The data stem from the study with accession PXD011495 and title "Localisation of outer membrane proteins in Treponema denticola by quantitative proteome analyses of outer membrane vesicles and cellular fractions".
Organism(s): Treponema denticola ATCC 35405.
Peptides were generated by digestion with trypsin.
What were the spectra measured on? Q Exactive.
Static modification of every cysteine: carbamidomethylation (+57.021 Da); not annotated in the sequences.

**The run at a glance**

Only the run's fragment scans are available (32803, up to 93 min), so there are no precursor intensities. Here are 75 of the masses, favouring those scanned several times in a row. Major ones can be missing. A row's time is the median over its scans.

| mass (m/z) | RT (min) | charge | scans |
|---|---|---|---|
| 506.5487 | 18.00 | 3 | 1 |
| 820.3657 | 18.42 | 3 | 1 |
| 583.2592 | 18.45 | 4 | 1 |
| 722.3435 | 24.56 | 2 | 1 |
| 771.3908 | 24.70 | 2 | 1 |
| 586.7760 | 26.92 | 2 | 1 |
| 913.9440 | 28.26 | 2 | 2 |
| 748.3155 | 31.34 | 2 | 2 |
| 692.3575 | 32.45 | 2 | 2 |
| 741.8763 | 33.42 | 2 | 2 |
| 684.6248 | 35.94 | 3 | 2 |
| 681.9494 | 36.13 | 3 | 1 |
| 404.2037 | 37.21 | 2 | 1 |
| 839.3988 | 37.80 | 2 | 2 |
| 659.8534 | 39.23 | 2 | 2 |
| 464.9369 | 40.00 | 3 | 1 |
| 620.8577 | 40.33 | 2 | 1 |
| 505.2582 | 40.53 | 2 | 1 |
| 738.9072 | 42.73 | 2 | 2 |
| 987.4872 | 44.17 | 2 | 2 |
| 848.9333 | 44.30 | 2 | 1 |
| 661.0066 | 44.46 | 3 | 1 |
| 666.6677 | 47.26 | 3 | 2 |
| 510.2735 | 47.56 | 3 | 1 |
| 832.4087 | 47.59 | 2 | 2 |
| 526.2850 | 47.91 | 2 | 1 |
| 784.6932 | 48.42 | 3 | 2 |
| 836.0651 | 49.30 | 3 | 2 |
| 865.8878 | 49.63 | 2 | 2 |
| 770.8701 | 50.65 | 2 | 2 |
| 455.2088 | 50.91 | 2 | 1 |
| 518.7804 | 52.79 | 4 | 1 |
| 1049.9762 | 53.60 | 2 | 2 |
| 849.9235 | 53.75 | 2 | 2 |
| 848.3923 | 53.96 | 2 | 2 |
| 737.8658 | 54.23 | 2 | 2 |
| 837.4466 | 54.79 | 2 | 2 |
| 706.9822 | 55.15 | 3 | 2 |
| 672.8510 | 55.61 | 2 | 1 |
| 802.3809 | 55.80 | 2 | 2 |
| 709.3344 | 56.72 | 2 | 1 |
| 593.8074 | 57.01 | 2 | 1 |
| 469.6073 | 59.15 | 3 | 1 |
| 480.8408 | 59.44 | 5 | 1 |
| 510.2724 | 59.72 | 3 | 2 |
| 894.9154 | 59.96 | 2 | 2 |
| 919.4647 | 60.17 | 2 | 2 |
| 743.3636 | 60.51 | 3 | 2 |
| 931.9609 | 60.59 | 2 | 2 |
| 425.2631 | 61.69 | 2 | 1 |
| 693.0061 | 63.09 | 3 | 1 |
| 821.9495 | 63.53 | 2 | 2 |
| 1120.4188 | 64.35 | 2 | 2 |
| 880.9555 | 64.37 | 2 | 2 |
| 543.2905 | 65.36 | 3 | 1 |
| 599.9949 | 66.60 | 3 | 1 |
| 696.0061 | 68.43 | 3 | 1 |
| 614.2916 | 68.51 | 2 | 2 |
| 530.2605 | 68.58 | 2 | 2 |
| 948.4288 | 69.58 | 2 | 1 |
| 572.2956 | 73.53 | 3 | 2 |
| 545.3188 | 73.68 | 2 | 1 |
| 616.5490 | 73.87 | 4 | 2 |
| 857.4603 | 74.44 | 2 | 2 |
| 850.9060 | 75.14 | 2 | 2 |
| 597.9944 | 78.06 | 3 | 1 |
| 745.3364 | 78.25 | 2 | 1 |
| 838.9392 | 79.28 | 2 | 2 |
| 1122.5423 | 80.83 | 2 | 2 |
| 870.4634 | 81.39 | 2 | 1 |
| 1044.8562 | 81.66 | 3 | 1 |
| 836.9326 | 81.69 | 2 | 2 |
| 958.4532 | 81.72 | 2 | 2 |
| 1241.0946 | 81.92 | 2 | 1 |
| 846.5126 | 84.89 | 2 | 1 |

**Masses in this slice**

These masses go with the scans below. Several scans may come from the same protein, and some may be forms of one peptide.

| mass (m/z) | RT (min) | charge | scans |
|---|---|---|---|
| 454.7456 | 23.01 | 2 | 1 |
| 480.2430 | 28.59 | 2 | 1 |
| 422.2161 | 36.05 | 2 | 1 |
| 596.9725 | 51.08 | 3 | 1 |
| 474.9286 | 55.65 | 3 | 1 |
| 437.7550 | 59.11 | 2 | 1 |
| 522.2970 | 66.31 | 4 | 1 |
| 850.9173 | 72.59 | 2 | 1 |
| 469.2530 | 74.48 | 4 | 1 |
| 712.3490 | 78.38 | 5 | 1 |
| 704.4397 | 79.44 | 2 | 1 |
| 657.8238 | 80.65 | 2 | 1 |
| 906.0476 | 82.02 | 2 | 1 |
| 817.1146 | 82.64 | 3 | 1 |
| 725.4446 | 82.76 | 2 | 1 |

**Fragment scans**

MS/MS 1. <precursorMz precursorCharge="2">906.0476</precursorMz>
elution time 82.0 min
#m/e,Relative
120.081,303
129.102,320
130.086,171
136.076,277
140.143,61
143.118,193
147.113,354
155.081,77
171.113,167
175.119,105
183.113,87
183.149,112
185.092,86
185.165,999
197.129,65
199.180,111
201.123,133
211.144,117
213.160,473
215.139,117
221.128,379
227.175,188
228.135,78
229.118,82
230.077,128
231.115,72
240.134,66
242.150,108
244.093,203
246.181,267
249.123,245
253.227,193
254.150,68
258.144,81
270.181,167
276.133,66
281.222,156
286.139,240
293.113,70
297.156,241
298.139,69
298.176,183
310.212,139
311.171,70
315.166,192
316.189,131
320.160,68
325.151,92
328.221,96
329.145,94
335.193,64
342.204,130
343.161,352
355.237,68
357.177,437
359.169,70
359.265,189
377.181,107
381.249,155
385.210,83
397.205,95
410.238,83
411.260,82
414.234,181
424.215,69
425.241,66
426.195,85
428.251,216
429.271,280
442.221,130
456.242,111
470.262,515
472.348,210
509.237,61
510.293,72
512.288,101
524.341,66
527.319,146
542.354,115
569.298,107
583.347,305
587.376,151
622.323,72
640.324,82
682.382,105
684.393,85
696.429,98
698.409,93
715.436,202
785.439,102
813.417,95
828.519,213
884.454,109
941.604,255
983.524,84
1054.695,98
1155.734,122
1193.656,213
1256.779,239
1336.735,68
Sequence: VLGDGITTILIQDIIVK - 0.99
Fragment assignments: 147.113 y1, 246.181 y2, 359.265 y3, 472.348 y4, 587.376 y5, 715.436 y6, 828.519 y7, 941.604 y8, 1054.695 y9, 1155.734 y10, 1256.779 y11, 213.160 b2, 270.181 b3, 385.210 b4, 129.102 y1-H2O, 130.086 y1-NH3, 698.409 y6-NH3, 424.215 b5-H2O, 185.165 a2, 230.077 internal GDG, 286.139 internal LGD, 298.176 internal ITT-H2O, 310.212 internal TIL-H2O, 316.189 internal ITT, 328.221 internal TIL, 342.204 internal DII, 343.161 internal LGDG, 355.237 internal LIQ, 357.177 internal IQD, 429.271 internal ITTI, 470.262 internal LIQD

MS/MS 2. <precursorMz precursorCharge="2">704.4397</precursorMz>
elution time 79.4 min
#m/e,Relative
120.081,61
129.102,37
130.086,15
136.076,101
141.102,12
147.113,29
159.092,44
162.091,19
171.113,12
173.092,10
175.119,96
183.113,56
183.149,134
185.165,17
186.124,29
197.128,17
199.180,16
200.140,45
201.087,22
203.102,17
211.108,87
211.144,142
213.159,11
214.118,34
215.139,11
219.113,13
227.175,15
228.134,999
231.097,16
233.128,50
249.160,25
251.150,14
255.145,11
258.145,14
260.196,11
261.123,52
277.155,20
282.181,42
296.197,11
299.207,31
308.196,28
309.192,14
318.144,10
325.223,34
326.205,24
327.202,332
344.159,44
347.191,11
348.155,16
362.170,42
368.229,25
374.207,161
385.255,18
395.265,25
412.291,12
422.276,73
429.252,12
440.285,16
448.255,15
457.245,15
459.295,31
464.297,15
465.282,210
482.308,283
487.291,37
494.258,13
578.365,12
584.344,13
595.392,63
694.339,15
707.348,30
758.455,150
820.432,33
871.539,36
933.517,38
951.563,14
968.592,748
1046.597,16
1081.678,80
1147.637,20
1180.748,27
Sequence: LNVLPIYIPPLR - 0.99
Fragment assignments: 175.119 y1, 385.255 y3, 482.308 y4, 595.392 y5, 758.455 y6, 871.539 y7, 968.592 y8, 1081.678 y9, 1180.748 y10, 228.134 b2, 327.202 b3, 440.285 b4, 368.229 y3-NH3, 464.297 y4-H2O, 465.282 y4-NH3, 578.365 y5-NH3, 951.563 y8-NH3, 211.108 b2-NH3, 309.192 b3-H2O, 422.276 b4-H2O, 200.140 a2, 299.207 a3, 412.291 a4, 183.149 internal LP-CO, 185.165 internal VL-CO, 186.124 internal NV-CO, 211.144 internal LP, 213.159 internal VL, 214.118 internal NV, 249.160 internal IY-CO, 277.155 internal IY, 308.196 internal IPP, 374.207 internal PIY, 487.291 internal LPIY, 584.344 internal PIYIP, 136.076 Imm-Y

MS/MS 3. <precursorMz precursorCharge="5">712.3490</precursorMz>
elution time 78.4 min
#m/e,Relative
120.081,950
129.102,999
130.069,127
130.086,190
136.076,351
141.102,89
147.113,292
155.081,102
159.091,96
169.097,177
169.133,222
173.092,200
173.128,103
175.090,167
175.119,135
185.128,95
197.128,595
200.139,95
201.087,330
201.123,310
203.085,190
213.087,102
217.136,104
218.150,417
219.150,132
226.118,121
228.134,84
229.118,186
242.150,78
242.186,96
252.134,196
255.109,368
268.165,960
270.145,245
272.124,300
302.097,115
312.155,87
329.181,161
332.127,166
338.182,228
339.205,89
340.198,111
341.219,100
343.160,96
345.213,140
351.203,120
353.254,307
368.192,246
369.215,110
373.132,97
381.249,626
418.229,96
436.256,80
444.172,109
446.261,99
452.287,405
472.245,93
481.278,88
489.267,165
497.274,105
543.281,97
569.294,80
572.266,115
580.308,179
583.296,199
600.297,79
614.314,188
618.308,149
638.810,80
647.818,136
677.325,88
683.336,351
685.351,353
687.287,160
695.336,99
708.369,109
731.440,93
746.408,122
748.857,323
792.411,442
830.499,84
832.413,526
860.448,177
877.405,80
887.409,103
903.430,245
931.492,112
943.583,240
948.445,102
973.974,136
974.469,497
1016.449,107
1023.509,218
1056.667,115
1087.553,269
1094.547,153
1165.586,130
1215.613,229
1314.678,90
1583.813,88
Sequence: no reliable match

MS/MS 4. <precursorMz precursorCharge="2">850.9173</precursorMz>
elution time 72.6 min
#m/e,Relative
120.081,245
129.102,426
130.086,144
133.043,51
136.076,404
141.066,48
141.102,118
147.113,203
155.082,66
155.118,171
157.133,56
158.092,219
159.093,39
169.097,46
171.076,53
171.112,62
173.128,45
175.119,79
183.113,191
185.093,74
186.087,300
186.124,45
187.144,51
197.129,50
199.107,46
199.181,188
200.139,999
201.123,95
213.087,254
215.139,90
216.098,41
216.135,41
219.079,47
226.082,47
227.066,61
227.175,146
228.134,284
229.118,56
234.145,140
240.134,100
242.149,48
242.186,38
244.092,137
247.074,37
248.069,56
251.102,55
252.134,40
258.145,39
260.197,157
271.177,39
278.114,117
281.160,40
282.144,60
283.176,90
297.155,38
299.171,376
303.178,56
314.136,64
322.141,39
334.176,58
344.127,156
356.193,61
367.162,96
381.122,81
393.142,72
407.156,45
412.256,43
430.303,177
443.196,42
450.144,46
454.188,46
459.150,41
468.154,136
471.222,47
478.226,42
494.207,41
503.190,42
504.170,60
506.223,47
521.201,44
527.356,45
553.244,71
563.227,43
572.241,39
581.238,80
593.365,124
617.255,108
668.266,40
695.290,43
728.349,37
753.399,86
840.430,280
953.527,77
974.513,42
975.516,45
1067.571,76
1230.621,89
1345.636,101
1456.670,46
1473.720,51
Sequence: NIQDYNISCYGILK - 0.99
Fragment assignments: 147.113 y1, 260.197 y2, 430.303 y4, 593.365 y5, 753.399 y6, 840.430 y7, 1230.621 y10, 1345.636 y11, 1473.720 y12, 228.134 b2, 356.193 b3, 471.222 b4, 129.102 y1-H2O, 130.086 y1-NH3, 242.186 y2-H2O, 1456.670 y12-NH3, 728.349 y12-H2O 2+, 617.255 b5-NH3, 200.139 a2, 334.176 internal YGI, 381.122 internal CYG, 393.142 internal DYN, 407.156 internal QDY, 468.154 internal SCYG, 494.207 internal CYGI, 506.223 internal DYNI, 521.201 internal QDYN, 133.043 Imm-C(cam), 136.076 Imm-Y

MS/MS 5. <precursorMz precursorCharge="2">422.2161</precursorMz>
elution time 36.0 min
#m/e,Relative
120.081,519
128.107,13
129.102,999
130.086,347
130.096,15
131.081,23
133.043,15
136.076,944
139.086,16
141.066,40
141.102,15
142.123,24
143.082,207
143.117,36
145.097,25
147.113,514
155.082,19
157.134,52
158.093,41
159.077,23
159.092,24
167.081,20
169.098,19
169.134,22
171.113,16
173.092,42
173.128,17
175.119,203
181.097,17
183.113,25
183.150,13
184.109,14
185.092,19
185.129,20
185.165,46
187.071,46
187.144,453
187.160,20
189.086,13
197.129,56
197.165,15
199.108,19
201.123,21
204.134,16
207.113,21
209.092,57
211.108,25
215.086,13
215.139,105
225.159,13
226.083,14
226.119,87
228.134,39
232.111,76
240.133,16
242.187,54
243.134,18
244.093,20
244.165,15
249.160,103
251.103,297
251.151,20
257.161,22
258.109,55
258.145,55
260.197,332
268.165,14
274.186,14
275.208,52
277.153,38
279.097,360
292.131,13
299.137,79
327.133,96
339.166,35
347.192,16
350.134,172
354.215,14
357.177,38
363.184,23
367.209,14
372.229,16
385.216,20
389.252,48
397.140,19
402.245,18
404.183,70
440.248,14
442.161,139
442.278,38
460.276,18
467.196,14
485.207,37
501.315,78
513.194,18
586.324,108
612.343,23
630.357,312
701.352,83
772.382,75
Sequence: AADYYLK - 0.95
Fragment assignments: 147.113 y1, 260.197 y2, 586.324 y4, 701.352 y5, 772.382 y6, 143.082 b2, 258.109 b3, 129.102 y1-H2O, 130.086 y1-NH3, 242.187 y2-H2O, 350.134 internal ADY, 442.161 internal DYY, 136.076 Imm-Y

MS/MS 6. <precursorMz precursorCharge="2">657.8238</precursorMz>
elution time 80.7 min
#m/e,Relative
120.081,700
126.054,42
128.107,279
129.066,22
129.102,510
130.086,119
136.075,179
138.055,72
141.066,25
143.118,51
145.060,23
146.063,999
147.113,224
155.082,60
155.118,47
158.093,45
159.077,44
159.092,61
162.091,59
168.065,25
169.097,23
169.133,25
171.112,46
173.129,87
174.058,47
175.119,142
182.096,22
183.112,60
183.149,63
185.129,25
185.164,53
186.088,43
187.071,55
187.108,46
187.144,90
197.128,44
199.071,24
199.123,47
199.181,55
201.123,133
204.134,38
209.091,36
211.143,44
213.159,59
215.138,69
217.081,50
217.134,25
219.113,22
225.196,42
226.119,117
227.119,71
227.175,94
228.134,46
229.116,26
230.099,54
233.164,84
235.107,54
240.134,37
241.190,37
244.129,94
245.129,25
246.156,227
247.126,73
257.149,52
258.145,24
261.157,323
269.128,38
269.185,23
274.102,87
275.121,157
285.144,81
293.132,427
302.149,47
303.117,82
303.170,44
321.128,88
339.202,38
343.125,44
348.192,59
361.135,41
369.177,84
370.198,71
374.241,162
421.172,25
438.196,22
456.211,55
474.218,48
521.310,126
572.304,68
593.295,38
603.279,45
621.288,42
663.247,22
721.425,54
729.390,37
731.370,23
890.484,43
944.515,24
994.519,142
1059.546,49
Sequence: not identified

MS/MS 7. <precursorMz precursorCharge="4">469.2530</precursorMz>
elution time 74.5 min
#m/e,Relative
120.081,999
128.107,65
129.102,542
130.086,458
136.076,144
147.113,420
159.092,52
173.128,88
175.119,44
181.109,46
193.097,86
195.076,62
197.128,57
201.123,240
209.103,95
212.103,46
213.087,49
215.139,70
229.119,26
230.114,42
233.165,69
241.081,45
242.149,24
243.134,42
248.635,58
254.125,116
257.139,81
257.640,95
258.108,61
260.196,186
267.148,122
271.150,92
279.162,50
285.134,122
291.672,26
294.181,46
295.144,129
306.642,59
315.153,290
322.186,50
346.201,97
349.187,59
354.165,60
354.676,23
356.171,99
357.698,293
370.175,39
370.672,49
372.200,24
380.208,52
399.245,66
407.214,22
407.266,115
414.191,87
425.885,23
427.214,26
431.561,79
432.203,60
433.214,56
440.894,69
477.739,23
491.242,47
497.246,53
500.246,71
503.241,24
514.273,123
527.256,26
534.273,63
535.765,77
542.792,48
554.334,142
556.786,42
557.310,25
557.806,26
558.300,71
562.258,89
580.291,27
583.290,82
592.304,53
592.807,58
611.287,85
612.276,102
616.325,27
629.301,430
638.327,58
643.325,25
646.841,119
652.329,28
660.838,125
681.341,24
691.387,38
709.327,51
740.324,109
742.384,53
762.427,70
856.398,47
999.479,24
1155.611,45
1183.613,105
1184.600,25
Sequence: NRKDDIQELAHFFLK - 0.99
Fragment assignments: 147.113 y1, 260.196 y2, 407.266 y3, 554.334 y4, 691.387 y5, 346.201 y5 2+, 762.427 y6, 271.150 b2, 399.245 b3, 514.273 b4, 257.640 b4 2+, 629.301 b5, 315.153 b5 2+, 742.384 b6, 999.479 b8, 500.246 b8 2+, 556.786 b9 2+, 1183.613 b10, 592.304 b10 2+, 660.838 b11 2+, 440.894 b11 3+, 129.102 y1-H2O, 130.086 y1-NH3, 557.806 y9-H2O 2+, 558.300 y9-NH3 2+, 254.125 b2-NH3, 497.246 b4-NH3, 248.635 b4-H2O 2+, 611.287 b5-H2O, 612.276 b5-NH3, 306.642 b5-NH3 2+, 427.214 b7-NH3 2+, 491.242 b8-H2O 2+, 652.329 b11-NH3 2+, 1155.611 a10, 181.109 internal AH-CO, 201.123 internal DI-CO, 209.103 internal AH, 215.139 internal EL-CO, 229.119 internal DI, 230.114 internal QE-CO, 242.149 internal IQ, 243.134 internal EL, 257.139 internal HF-CO, 258.108 internal QE, 267.148 internal FF-CO, 285.134 internal HF, 295.144 internal FF, 322.186 internal LAH, 356.171 internal AHF, 432.203 internal HFF, 503.241 internal AHFF, 120.081 Imm-F, 592.807 b10 2+ isotope

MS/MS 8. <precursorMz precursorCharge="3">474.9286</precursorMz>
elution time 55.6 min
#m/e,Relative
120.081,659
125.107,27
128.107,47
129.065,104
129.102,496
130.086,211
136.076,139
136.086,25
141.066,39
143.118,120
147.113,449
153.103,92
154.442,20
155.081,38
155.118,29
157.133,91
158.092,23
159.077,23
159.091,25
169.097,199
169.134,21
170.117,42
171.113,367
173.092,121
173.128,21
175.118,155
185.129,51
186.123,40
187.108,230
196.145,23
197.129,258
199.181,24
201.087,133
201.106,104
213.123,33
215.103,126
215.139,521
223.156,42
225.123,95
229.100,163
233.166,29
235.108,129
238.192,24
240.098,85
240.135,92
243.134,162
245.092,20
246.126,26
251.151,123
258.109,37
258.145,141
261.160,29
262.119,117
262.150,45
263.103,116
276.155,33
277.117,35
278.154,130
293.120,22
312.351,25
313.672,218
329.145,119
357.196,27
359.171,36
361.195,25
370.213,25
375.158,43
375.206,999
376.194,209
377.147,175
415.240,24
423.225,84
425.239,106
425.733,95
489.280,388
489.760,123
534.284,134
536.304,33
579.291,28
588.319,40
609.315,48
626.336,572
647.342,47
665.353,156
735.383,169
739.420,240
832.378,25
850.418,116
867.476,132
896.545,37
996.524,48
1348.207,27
Sequence: ELIAEQLHLNSR - 0.99
Fragment assignments: 175.118 y1, 262.150 y2, 376.194 y3, 489.280 y4, 626.336 y5, 313.672 y5 2+, 739.420 y6, 370.213 y6 2+, 867.476 y7, 996.524 y8, 534.284 y9 2+, 243.134 b2, 158.092 y1-NH3, 359.171 y3-NH3, 609.315 y5-NH3, 425.239 y7-H2O 2+, 425.733 y7-NH3 2+, 489.760 y8-H2O 2+, 225.123 b2-H2O, 215.139 a2, 329.145 internal AEQ

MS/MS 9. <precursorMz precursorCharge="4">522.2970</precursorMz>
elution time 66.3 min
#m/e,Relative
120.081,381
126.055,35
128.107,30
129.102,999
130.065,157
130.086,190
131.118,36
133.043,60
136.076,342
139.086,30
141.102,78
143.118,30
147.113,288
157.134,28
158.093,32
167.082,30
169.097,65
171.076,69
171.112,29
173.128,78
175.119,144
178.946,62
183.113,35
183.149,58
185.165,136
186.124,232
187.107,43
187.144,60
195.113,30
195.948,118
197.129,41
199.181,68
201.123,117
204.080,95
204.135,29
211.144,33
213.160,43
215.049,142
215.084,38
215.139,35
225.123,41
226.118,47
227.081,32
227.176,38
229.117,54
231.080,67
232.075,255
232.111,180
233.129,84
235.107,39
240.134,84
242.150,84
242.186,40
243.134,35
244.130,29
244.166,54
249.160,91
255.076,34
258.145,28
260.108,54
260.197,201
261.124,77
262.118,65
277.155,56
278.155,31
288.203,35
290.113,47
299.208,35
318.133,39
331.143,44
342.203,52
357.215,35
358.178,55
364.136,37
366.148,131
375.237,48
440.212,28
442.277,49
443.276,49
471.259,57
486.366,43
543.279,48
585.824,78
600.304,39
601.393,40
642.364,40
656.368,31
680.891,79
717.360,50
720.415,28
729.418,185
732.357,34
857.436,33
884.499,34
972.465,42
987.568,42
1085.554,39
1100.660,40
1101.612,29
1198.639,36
Sequence: ACVLGKPPYIEEKDLLLK - 0.99
Fragment assignments: 147.113 y1, 260.197 y2, 187.144 y3 2+, 486.366 y4, 601.393 y5, 987.568 y8, 1100.660 y9, 680.891 y11 2+, 729.418 y12 2+, 232.075 b2, 331.143 b3, 129.102 y1-H2O, 130.086 y1-NH3, 242.186 y2-H2O, 720.415 y12-H2O 2+, 204.080 a2, 299.208 internal LGK, 342.203 internal DLL, 357.215 internal KDL, 358.178 internal PPY, 471.259 internal PPYI, 600.304 internal PPYIE, 133.043 Imm-C(cam), 136.076 Imm-Y

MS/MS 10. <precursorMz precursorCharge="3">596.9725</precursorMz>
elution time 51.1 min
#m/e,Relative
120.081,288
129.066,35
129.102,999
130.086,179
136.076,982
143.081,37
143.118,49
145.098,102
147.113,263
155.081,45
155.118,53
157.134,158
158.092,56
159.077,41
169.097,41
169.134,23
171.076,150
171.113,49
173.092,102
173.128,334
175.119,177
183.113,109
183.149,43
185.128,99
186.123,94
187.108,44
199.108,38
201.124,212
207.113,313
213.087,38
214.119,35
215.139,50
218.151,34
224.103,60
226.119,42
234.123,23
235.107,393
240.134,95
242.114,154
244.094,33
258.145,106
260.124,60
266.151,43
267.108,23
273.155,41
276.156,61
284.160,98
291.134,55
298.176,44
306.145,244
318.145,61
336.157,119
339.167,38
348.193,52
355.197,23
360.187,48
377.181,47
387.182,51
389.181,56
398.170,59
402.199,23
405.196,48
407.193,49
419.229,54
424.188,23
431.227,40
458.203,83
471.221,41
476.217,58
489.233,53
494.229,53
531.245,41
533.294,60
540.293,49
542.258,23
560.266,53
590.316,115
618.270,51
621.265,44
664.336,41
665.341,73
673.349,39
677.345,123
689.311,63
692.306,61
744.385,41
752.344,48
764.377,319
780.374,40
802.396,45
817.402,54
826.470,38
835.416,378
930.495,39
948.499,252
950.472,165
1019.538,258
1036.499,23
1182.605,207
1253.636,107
Sequence: ISTAYAYALASSGKEEK - 0.99
Fragment assignments: 147.113 y1, 276.156 y2, 405.196 y3, 533.294 y4, 590.316 y5, 677.345 y6, 764.377 y7, 835.416 y8, 948.499 y9, 1019.538 y10, 1182.605 y11, 1253.636 y12, 201.124 b2, 129.102 y1-H2O, 130.086 y1-NH3, 258.145 y2-H2O, 817.402 y8-H2O, 930.495 y9-H2O, 183.113 b2-H2O, 284.160 b3-H2O, 355.197 b4-H2O, 173.128 a2, 145.098 internal TA-CO, 155.081 internal TA-H2O, 157.134 internal AL-CO, 159.077 internal AS, 173.092 internal TA, 185.128 internal AL, 186.123 internal GK, 207.113 internal AY-CO, 235.107 internal AY, 242.114 internal STA-H2O, 260.124 internal STA, 273.155 internal SGK, 306.145 internal AYA, 318.145 internal TAY-H2O, 336.157 internal TAY, 348.193 internal YAL, 360.187 internal SSGK, 398.170 internal YAY, 402.199 internal SGKE, 407.193 internal TAYA, 419.229 internal AYAL, 136.076 Imm-Y

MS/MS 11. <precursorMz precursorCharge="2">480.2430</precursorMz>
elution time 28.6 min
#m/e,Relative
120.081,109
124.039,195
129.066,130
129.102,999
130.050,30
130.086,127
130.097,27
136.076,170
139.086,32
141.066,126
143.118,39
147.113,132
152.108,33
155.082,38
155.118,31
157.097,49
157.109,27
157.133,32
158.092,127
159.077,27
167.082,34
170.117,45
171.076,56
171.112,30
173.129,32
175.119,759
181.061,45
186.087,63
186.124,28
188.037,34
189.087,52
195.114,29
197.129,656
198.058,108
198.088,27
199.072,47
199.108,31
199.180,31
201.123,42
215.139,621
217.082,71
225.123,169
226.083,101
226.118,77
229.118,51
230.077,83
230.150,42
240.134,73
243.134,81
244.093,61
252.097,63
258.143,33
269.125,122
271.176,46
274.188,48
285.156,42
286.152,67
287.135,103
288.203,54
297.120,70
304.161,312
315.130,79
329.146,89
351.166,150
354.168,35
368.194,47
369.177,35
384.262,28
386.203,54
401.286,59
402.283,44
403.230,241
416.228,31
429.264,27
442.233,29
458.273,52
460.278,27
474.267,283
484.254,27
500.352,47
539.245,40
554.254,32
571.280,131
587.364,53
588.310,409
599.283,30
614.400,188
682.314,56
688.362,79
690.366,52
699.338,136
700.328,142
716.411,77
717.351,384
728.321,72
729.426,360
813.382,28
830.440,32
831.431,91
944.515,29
Sequence: ELENAVER - 0.99
Fragment assignments: 175.119 y1, 304.161 y2, 403.230 y3, 474.267 y4, 588.310 y5, 717.351 y6, 830.440 y7, 243.134 b2, 157.109 y1-H2O, 158.092 y1-NH3, 286.152 y2-H2O, 287.135 y2-NH3, 386.203 y3-NH3, 571.280 y5-NH3, 699.338 y6-H2O, 700.328 y6-NH3, 225.123 b2-H2O, 354.168 b3-H2O, 539.245 b5-H2O, 215.139 a2, 285.156 internal NAV, 297.120 internal ENA-H2O, 315.130 internal ENA
Likely co-fragmented peptide: TKDNVILR, 2+, precursor 479.79. Ions: 230.150 b2, 288.203 y2, 401.286 y3, 500.352 y4, 614.400 y5, 729.426 y6

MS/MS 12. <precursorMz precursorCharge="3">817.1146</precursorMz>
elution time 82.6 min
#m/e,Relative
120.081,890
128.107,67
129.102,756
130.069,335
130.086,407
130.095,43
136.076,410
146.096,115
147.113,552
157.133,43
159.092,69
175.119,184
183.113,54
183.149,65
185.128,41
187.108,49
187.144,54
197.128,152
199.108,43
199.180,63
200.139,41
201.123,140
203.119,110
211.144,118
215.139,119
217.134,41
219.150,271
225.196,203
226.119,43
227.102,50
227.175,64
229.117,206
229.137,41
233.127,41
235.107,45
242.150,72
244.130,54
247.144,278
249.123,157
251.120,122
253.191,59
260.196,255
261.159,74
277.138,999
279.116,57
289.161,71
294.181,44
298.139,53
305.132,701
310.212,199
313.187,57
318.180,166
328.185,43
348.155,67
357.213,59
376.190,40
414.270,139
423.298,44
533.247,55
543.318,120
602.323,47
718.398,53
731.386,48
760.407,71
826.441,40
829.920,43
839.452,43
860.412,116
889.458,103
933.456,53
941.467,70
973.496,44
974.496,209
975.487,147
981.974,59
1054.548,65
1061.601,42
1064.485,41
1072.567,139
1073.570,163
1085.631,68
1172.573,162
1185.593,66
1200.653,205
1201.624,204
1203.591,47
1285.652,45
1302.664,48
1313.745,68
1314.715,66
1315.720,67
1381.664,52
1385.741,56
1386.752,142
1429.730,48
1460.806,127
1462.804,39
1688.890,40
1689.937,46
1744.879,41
Sequence: unidentified

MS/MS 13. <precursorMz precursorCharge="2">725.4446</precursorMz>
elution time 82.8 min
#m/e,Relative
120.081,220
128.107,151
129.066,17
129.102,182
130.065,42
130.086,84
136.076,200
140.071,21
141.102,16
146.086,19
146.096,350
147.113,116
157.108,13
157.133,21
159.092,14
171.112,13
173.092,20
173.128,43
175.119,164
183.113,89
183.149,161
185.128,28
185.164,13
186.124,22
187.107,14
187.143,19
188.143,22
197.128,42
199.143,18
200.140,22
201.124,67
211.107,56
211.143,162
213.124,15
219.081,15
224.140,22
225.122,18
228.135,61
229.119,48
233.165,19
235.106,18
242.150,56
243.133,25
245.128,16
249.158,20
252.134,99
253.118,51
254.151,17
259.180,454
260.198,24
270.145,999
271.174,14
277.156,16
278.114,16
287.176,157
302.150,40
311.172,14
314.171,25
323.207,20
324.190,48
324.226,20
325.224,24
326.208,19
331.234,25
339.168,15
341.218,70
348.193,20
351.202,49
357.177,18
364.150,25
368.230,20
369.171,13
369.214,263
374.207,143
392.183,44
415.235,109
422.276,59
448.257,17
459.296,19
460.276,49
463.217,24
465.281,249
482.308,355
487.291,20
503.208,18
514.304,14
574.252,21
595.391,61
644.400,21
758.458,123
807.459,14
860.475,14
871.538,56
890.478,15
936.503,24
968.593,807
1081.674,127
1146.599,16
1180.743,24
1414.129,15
Against scan 2, the neutral mass is about 42.01 Da heavier. The peaks in common include that scan's y1, y4, y5, y6, y7, y9 and y10. Shifted by that mass: scan 2's b2 to 270.145, b3 to 369.214.
Sequence: (+42.01)-LNVLPIYIPPLR - 0.70 or anything else - 0.30
Fragment assignments: 175.119 y1, 482.308 y4, 595.391 y5, 758.458 y6, 871.538 y7, 1081.674 y9, 1180.743 y10, 270.145 b2, 369.214 b3, 157.108 y1-H2O, 271.174 y2-NH3, 368.230 y3-NH3, 465.281 y4-NH3, 252.134 b2-H2O, 253.118 b2-NH3, 351.202 b3-H2O, 128.107 a1, 242.150 a2, 341.218 a3, 183.149 internal LP-CO, 211.143 internal LP, 249.158 internal IY-CO, 277.156 internal IY, 324.226 internal LPI, 374.207 internal PIY, 487.291 internal LPIY, 136.076 Imm-Y

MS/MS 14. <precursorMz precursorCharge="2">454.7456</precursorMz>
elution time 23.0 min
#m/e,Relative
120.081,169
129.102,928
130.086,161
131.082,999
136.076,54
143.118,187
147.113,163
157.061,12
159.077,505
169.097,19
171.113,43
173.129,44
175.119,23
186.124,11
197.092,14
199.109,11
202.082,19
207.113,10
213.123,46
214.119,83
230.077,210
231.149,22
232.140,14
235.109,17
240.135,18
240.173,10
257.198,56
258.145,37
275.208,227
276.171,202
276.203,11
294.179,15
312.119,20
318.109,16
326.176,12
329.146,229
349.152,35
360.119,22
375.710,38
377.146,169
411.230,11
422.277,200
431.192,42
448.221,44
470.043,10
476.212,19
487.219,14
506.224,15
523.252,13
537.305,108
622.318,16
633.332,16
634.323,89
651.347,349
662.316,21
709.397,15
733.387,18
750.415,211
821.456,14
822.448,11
Sequence: SAVNDFKK - 0.99
Fragment assignments: 147.113 y1, 275.208 y2, 422.277 y3, 537.305 y4, 651.347 y5, 326.176 y5 2+, 750.415 y6, 375.710 y6 2+, 821.456 y7, 411.230 y7 2+, 159.077 b2, 258.145 b3, 487.219 b5, 129.102 y1-H2O, 130.086 y1-NH3, 257.198 y2-H2O, 633.332 y5-H2O, 634.323 y5-NH3, 733.387 y6-NH3, 240.135 b3-H2O, 131.082 a2, 143.118 internal AV-CO, 171.113 internal AV, 186.124 internal VN-CO, 202.082 internal ND-CO, 214.119 internal VN, 230.077 internal ND, 276.171 internal FK, 329.146 internal VND, 377.146 internal NDF, 476.212 internal VNDF, 120.081 Imm-F

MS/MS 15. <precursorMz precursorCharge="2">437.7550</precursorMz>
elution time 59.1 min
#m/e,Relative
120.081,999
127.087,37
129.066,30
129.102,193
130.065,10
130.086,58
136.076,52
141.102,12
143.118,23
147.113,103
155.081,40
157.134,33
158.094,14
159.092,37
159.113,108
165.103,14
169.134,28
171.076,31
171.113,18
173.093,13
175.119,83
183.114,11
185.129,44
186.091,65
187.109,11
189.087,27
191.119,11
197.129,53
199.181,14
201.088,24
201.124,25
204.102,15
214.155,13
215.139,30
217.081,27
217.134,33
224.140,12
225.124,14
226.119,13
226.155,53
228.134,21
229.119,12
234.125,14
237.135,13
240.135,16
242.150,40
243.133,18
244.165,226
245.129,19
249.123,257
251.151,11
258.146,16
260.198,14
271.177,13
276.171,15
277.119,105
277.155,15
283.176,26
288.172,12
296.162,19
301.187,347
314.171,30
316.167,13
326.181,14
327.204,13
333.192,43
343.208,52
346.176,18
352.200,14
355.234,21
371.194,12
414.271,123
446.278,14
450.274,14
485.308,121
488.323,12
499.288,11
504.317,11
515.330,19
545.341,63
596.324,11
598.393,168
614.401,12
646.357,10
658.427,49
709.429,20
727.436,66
Sequence: FEIAIGPK - 0.99
Fragment assignments: 147.113 y1, 244.165 y2, 301.187 y3, 414.271 y4, 485.308 y5, 598.393 y6, 727.436 y7, 277.119 b2, 129.102 y1-H2O, 130.086 y1-NH3, 226.155 y2-H2O, 283.176 y3-H2O, 709.429 y7-H2O, 249.123 a2, 127.087 internal GP-CO, 143.118 internal IG-CO, 155.081 internal GP, 157.134 internal IA-CO, 171.113 internal IG, 185.129 internal IA, 215.139 internal EI-CO, 225.124 internal EI-H2O, 242.150 internal AIG, 243.133 internal EI, 296.162 internal EIA-H2O, 314.171 internal EIA, 355.234 internal IAIG, 120.081 Imm-F

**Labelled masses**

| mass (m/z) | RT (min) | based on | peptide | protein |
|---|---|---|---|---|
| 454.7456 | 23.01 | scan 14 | SAVNDFKK | Sigma-54 dependent transcriptional regulator, putative (Q73KY8) |
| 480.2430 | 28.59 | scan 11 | ELENAVER | Sigma-54 dependent transcriptional regulator, putative (Q73KY8) |
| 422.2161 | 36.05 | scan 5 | AADYYLK | Uncharacterized protein (Q73M96) |
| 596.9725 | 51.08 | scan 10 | ISTAYAYALASSGKEEK | Uncharacterized protein (Q73M96) |
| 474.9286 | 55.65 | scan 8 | ELIAEQLHLNSR | Sigma-54 dependent transcriptional regulator, putative (Q73KY8) |
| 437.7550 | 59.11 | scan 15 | FEIAIGPK | Sigma-54 dependent transcriptional regulator, putative (Q73KY8) |
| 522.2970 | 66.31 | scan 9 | ACVLGKPPYIEEKDLLLK | Sigma-54 dependent transcriptional regulator, putative (Q73KY8) |
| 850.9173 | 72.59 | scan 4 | NIQDYNISCYGILK | Acetyltransferase, GNAT family (Q73NQ2) |
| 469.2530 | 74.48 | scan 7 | NRKDDIQELAHFFLK | Sigma-54 dependent transcriptional regulator, putative (Q73KY8) |
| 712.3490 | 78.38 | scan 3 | unassigned | - |
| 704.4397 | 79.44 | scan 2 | LNVLPIYIPPLR | Sigma-54 dependent transcriptional regulator, putative (Q73KY8) |
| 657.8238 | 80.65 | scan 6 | unassigned | - |
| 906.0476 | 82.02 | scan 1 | VLGDGITTILIQDIIVK | Acetyltransferase, GNAT family (Q73NQ2) |
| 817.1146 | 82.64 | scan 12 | unassigned | - |
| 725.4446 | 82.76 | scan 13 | (+42.01)-LNVLPIYIPPLR (uncertain) | Sigma-54 dependent transcriptional regulator, putative (Q73KY8), if the peptide is right |

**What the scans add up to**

- Scans 1 and 4: 2 peptides of Acetyltransferase, GNAT family (TDE_1100, Q73NQ2). These scans cover residues 58-74 and 121-134 of its 134 residues.
- Scans 2, 7, 8, 9, 11, 14 and 15: 7 peptides of Sigma-54 dependent transcriptional regulator, putative (TDE_2079, Q73KY8). These scans cover residues 63-70, 230-241, 356-382, 414-439 and 458-465 of its 505 residues. Scan 13 may belong here too.
- Scans 5 and 10: 2 peptides of Uncharacterized protein (TDE_1613, Q73M96). These scans cover residues 51-57 and 102-118 of its 204 residues.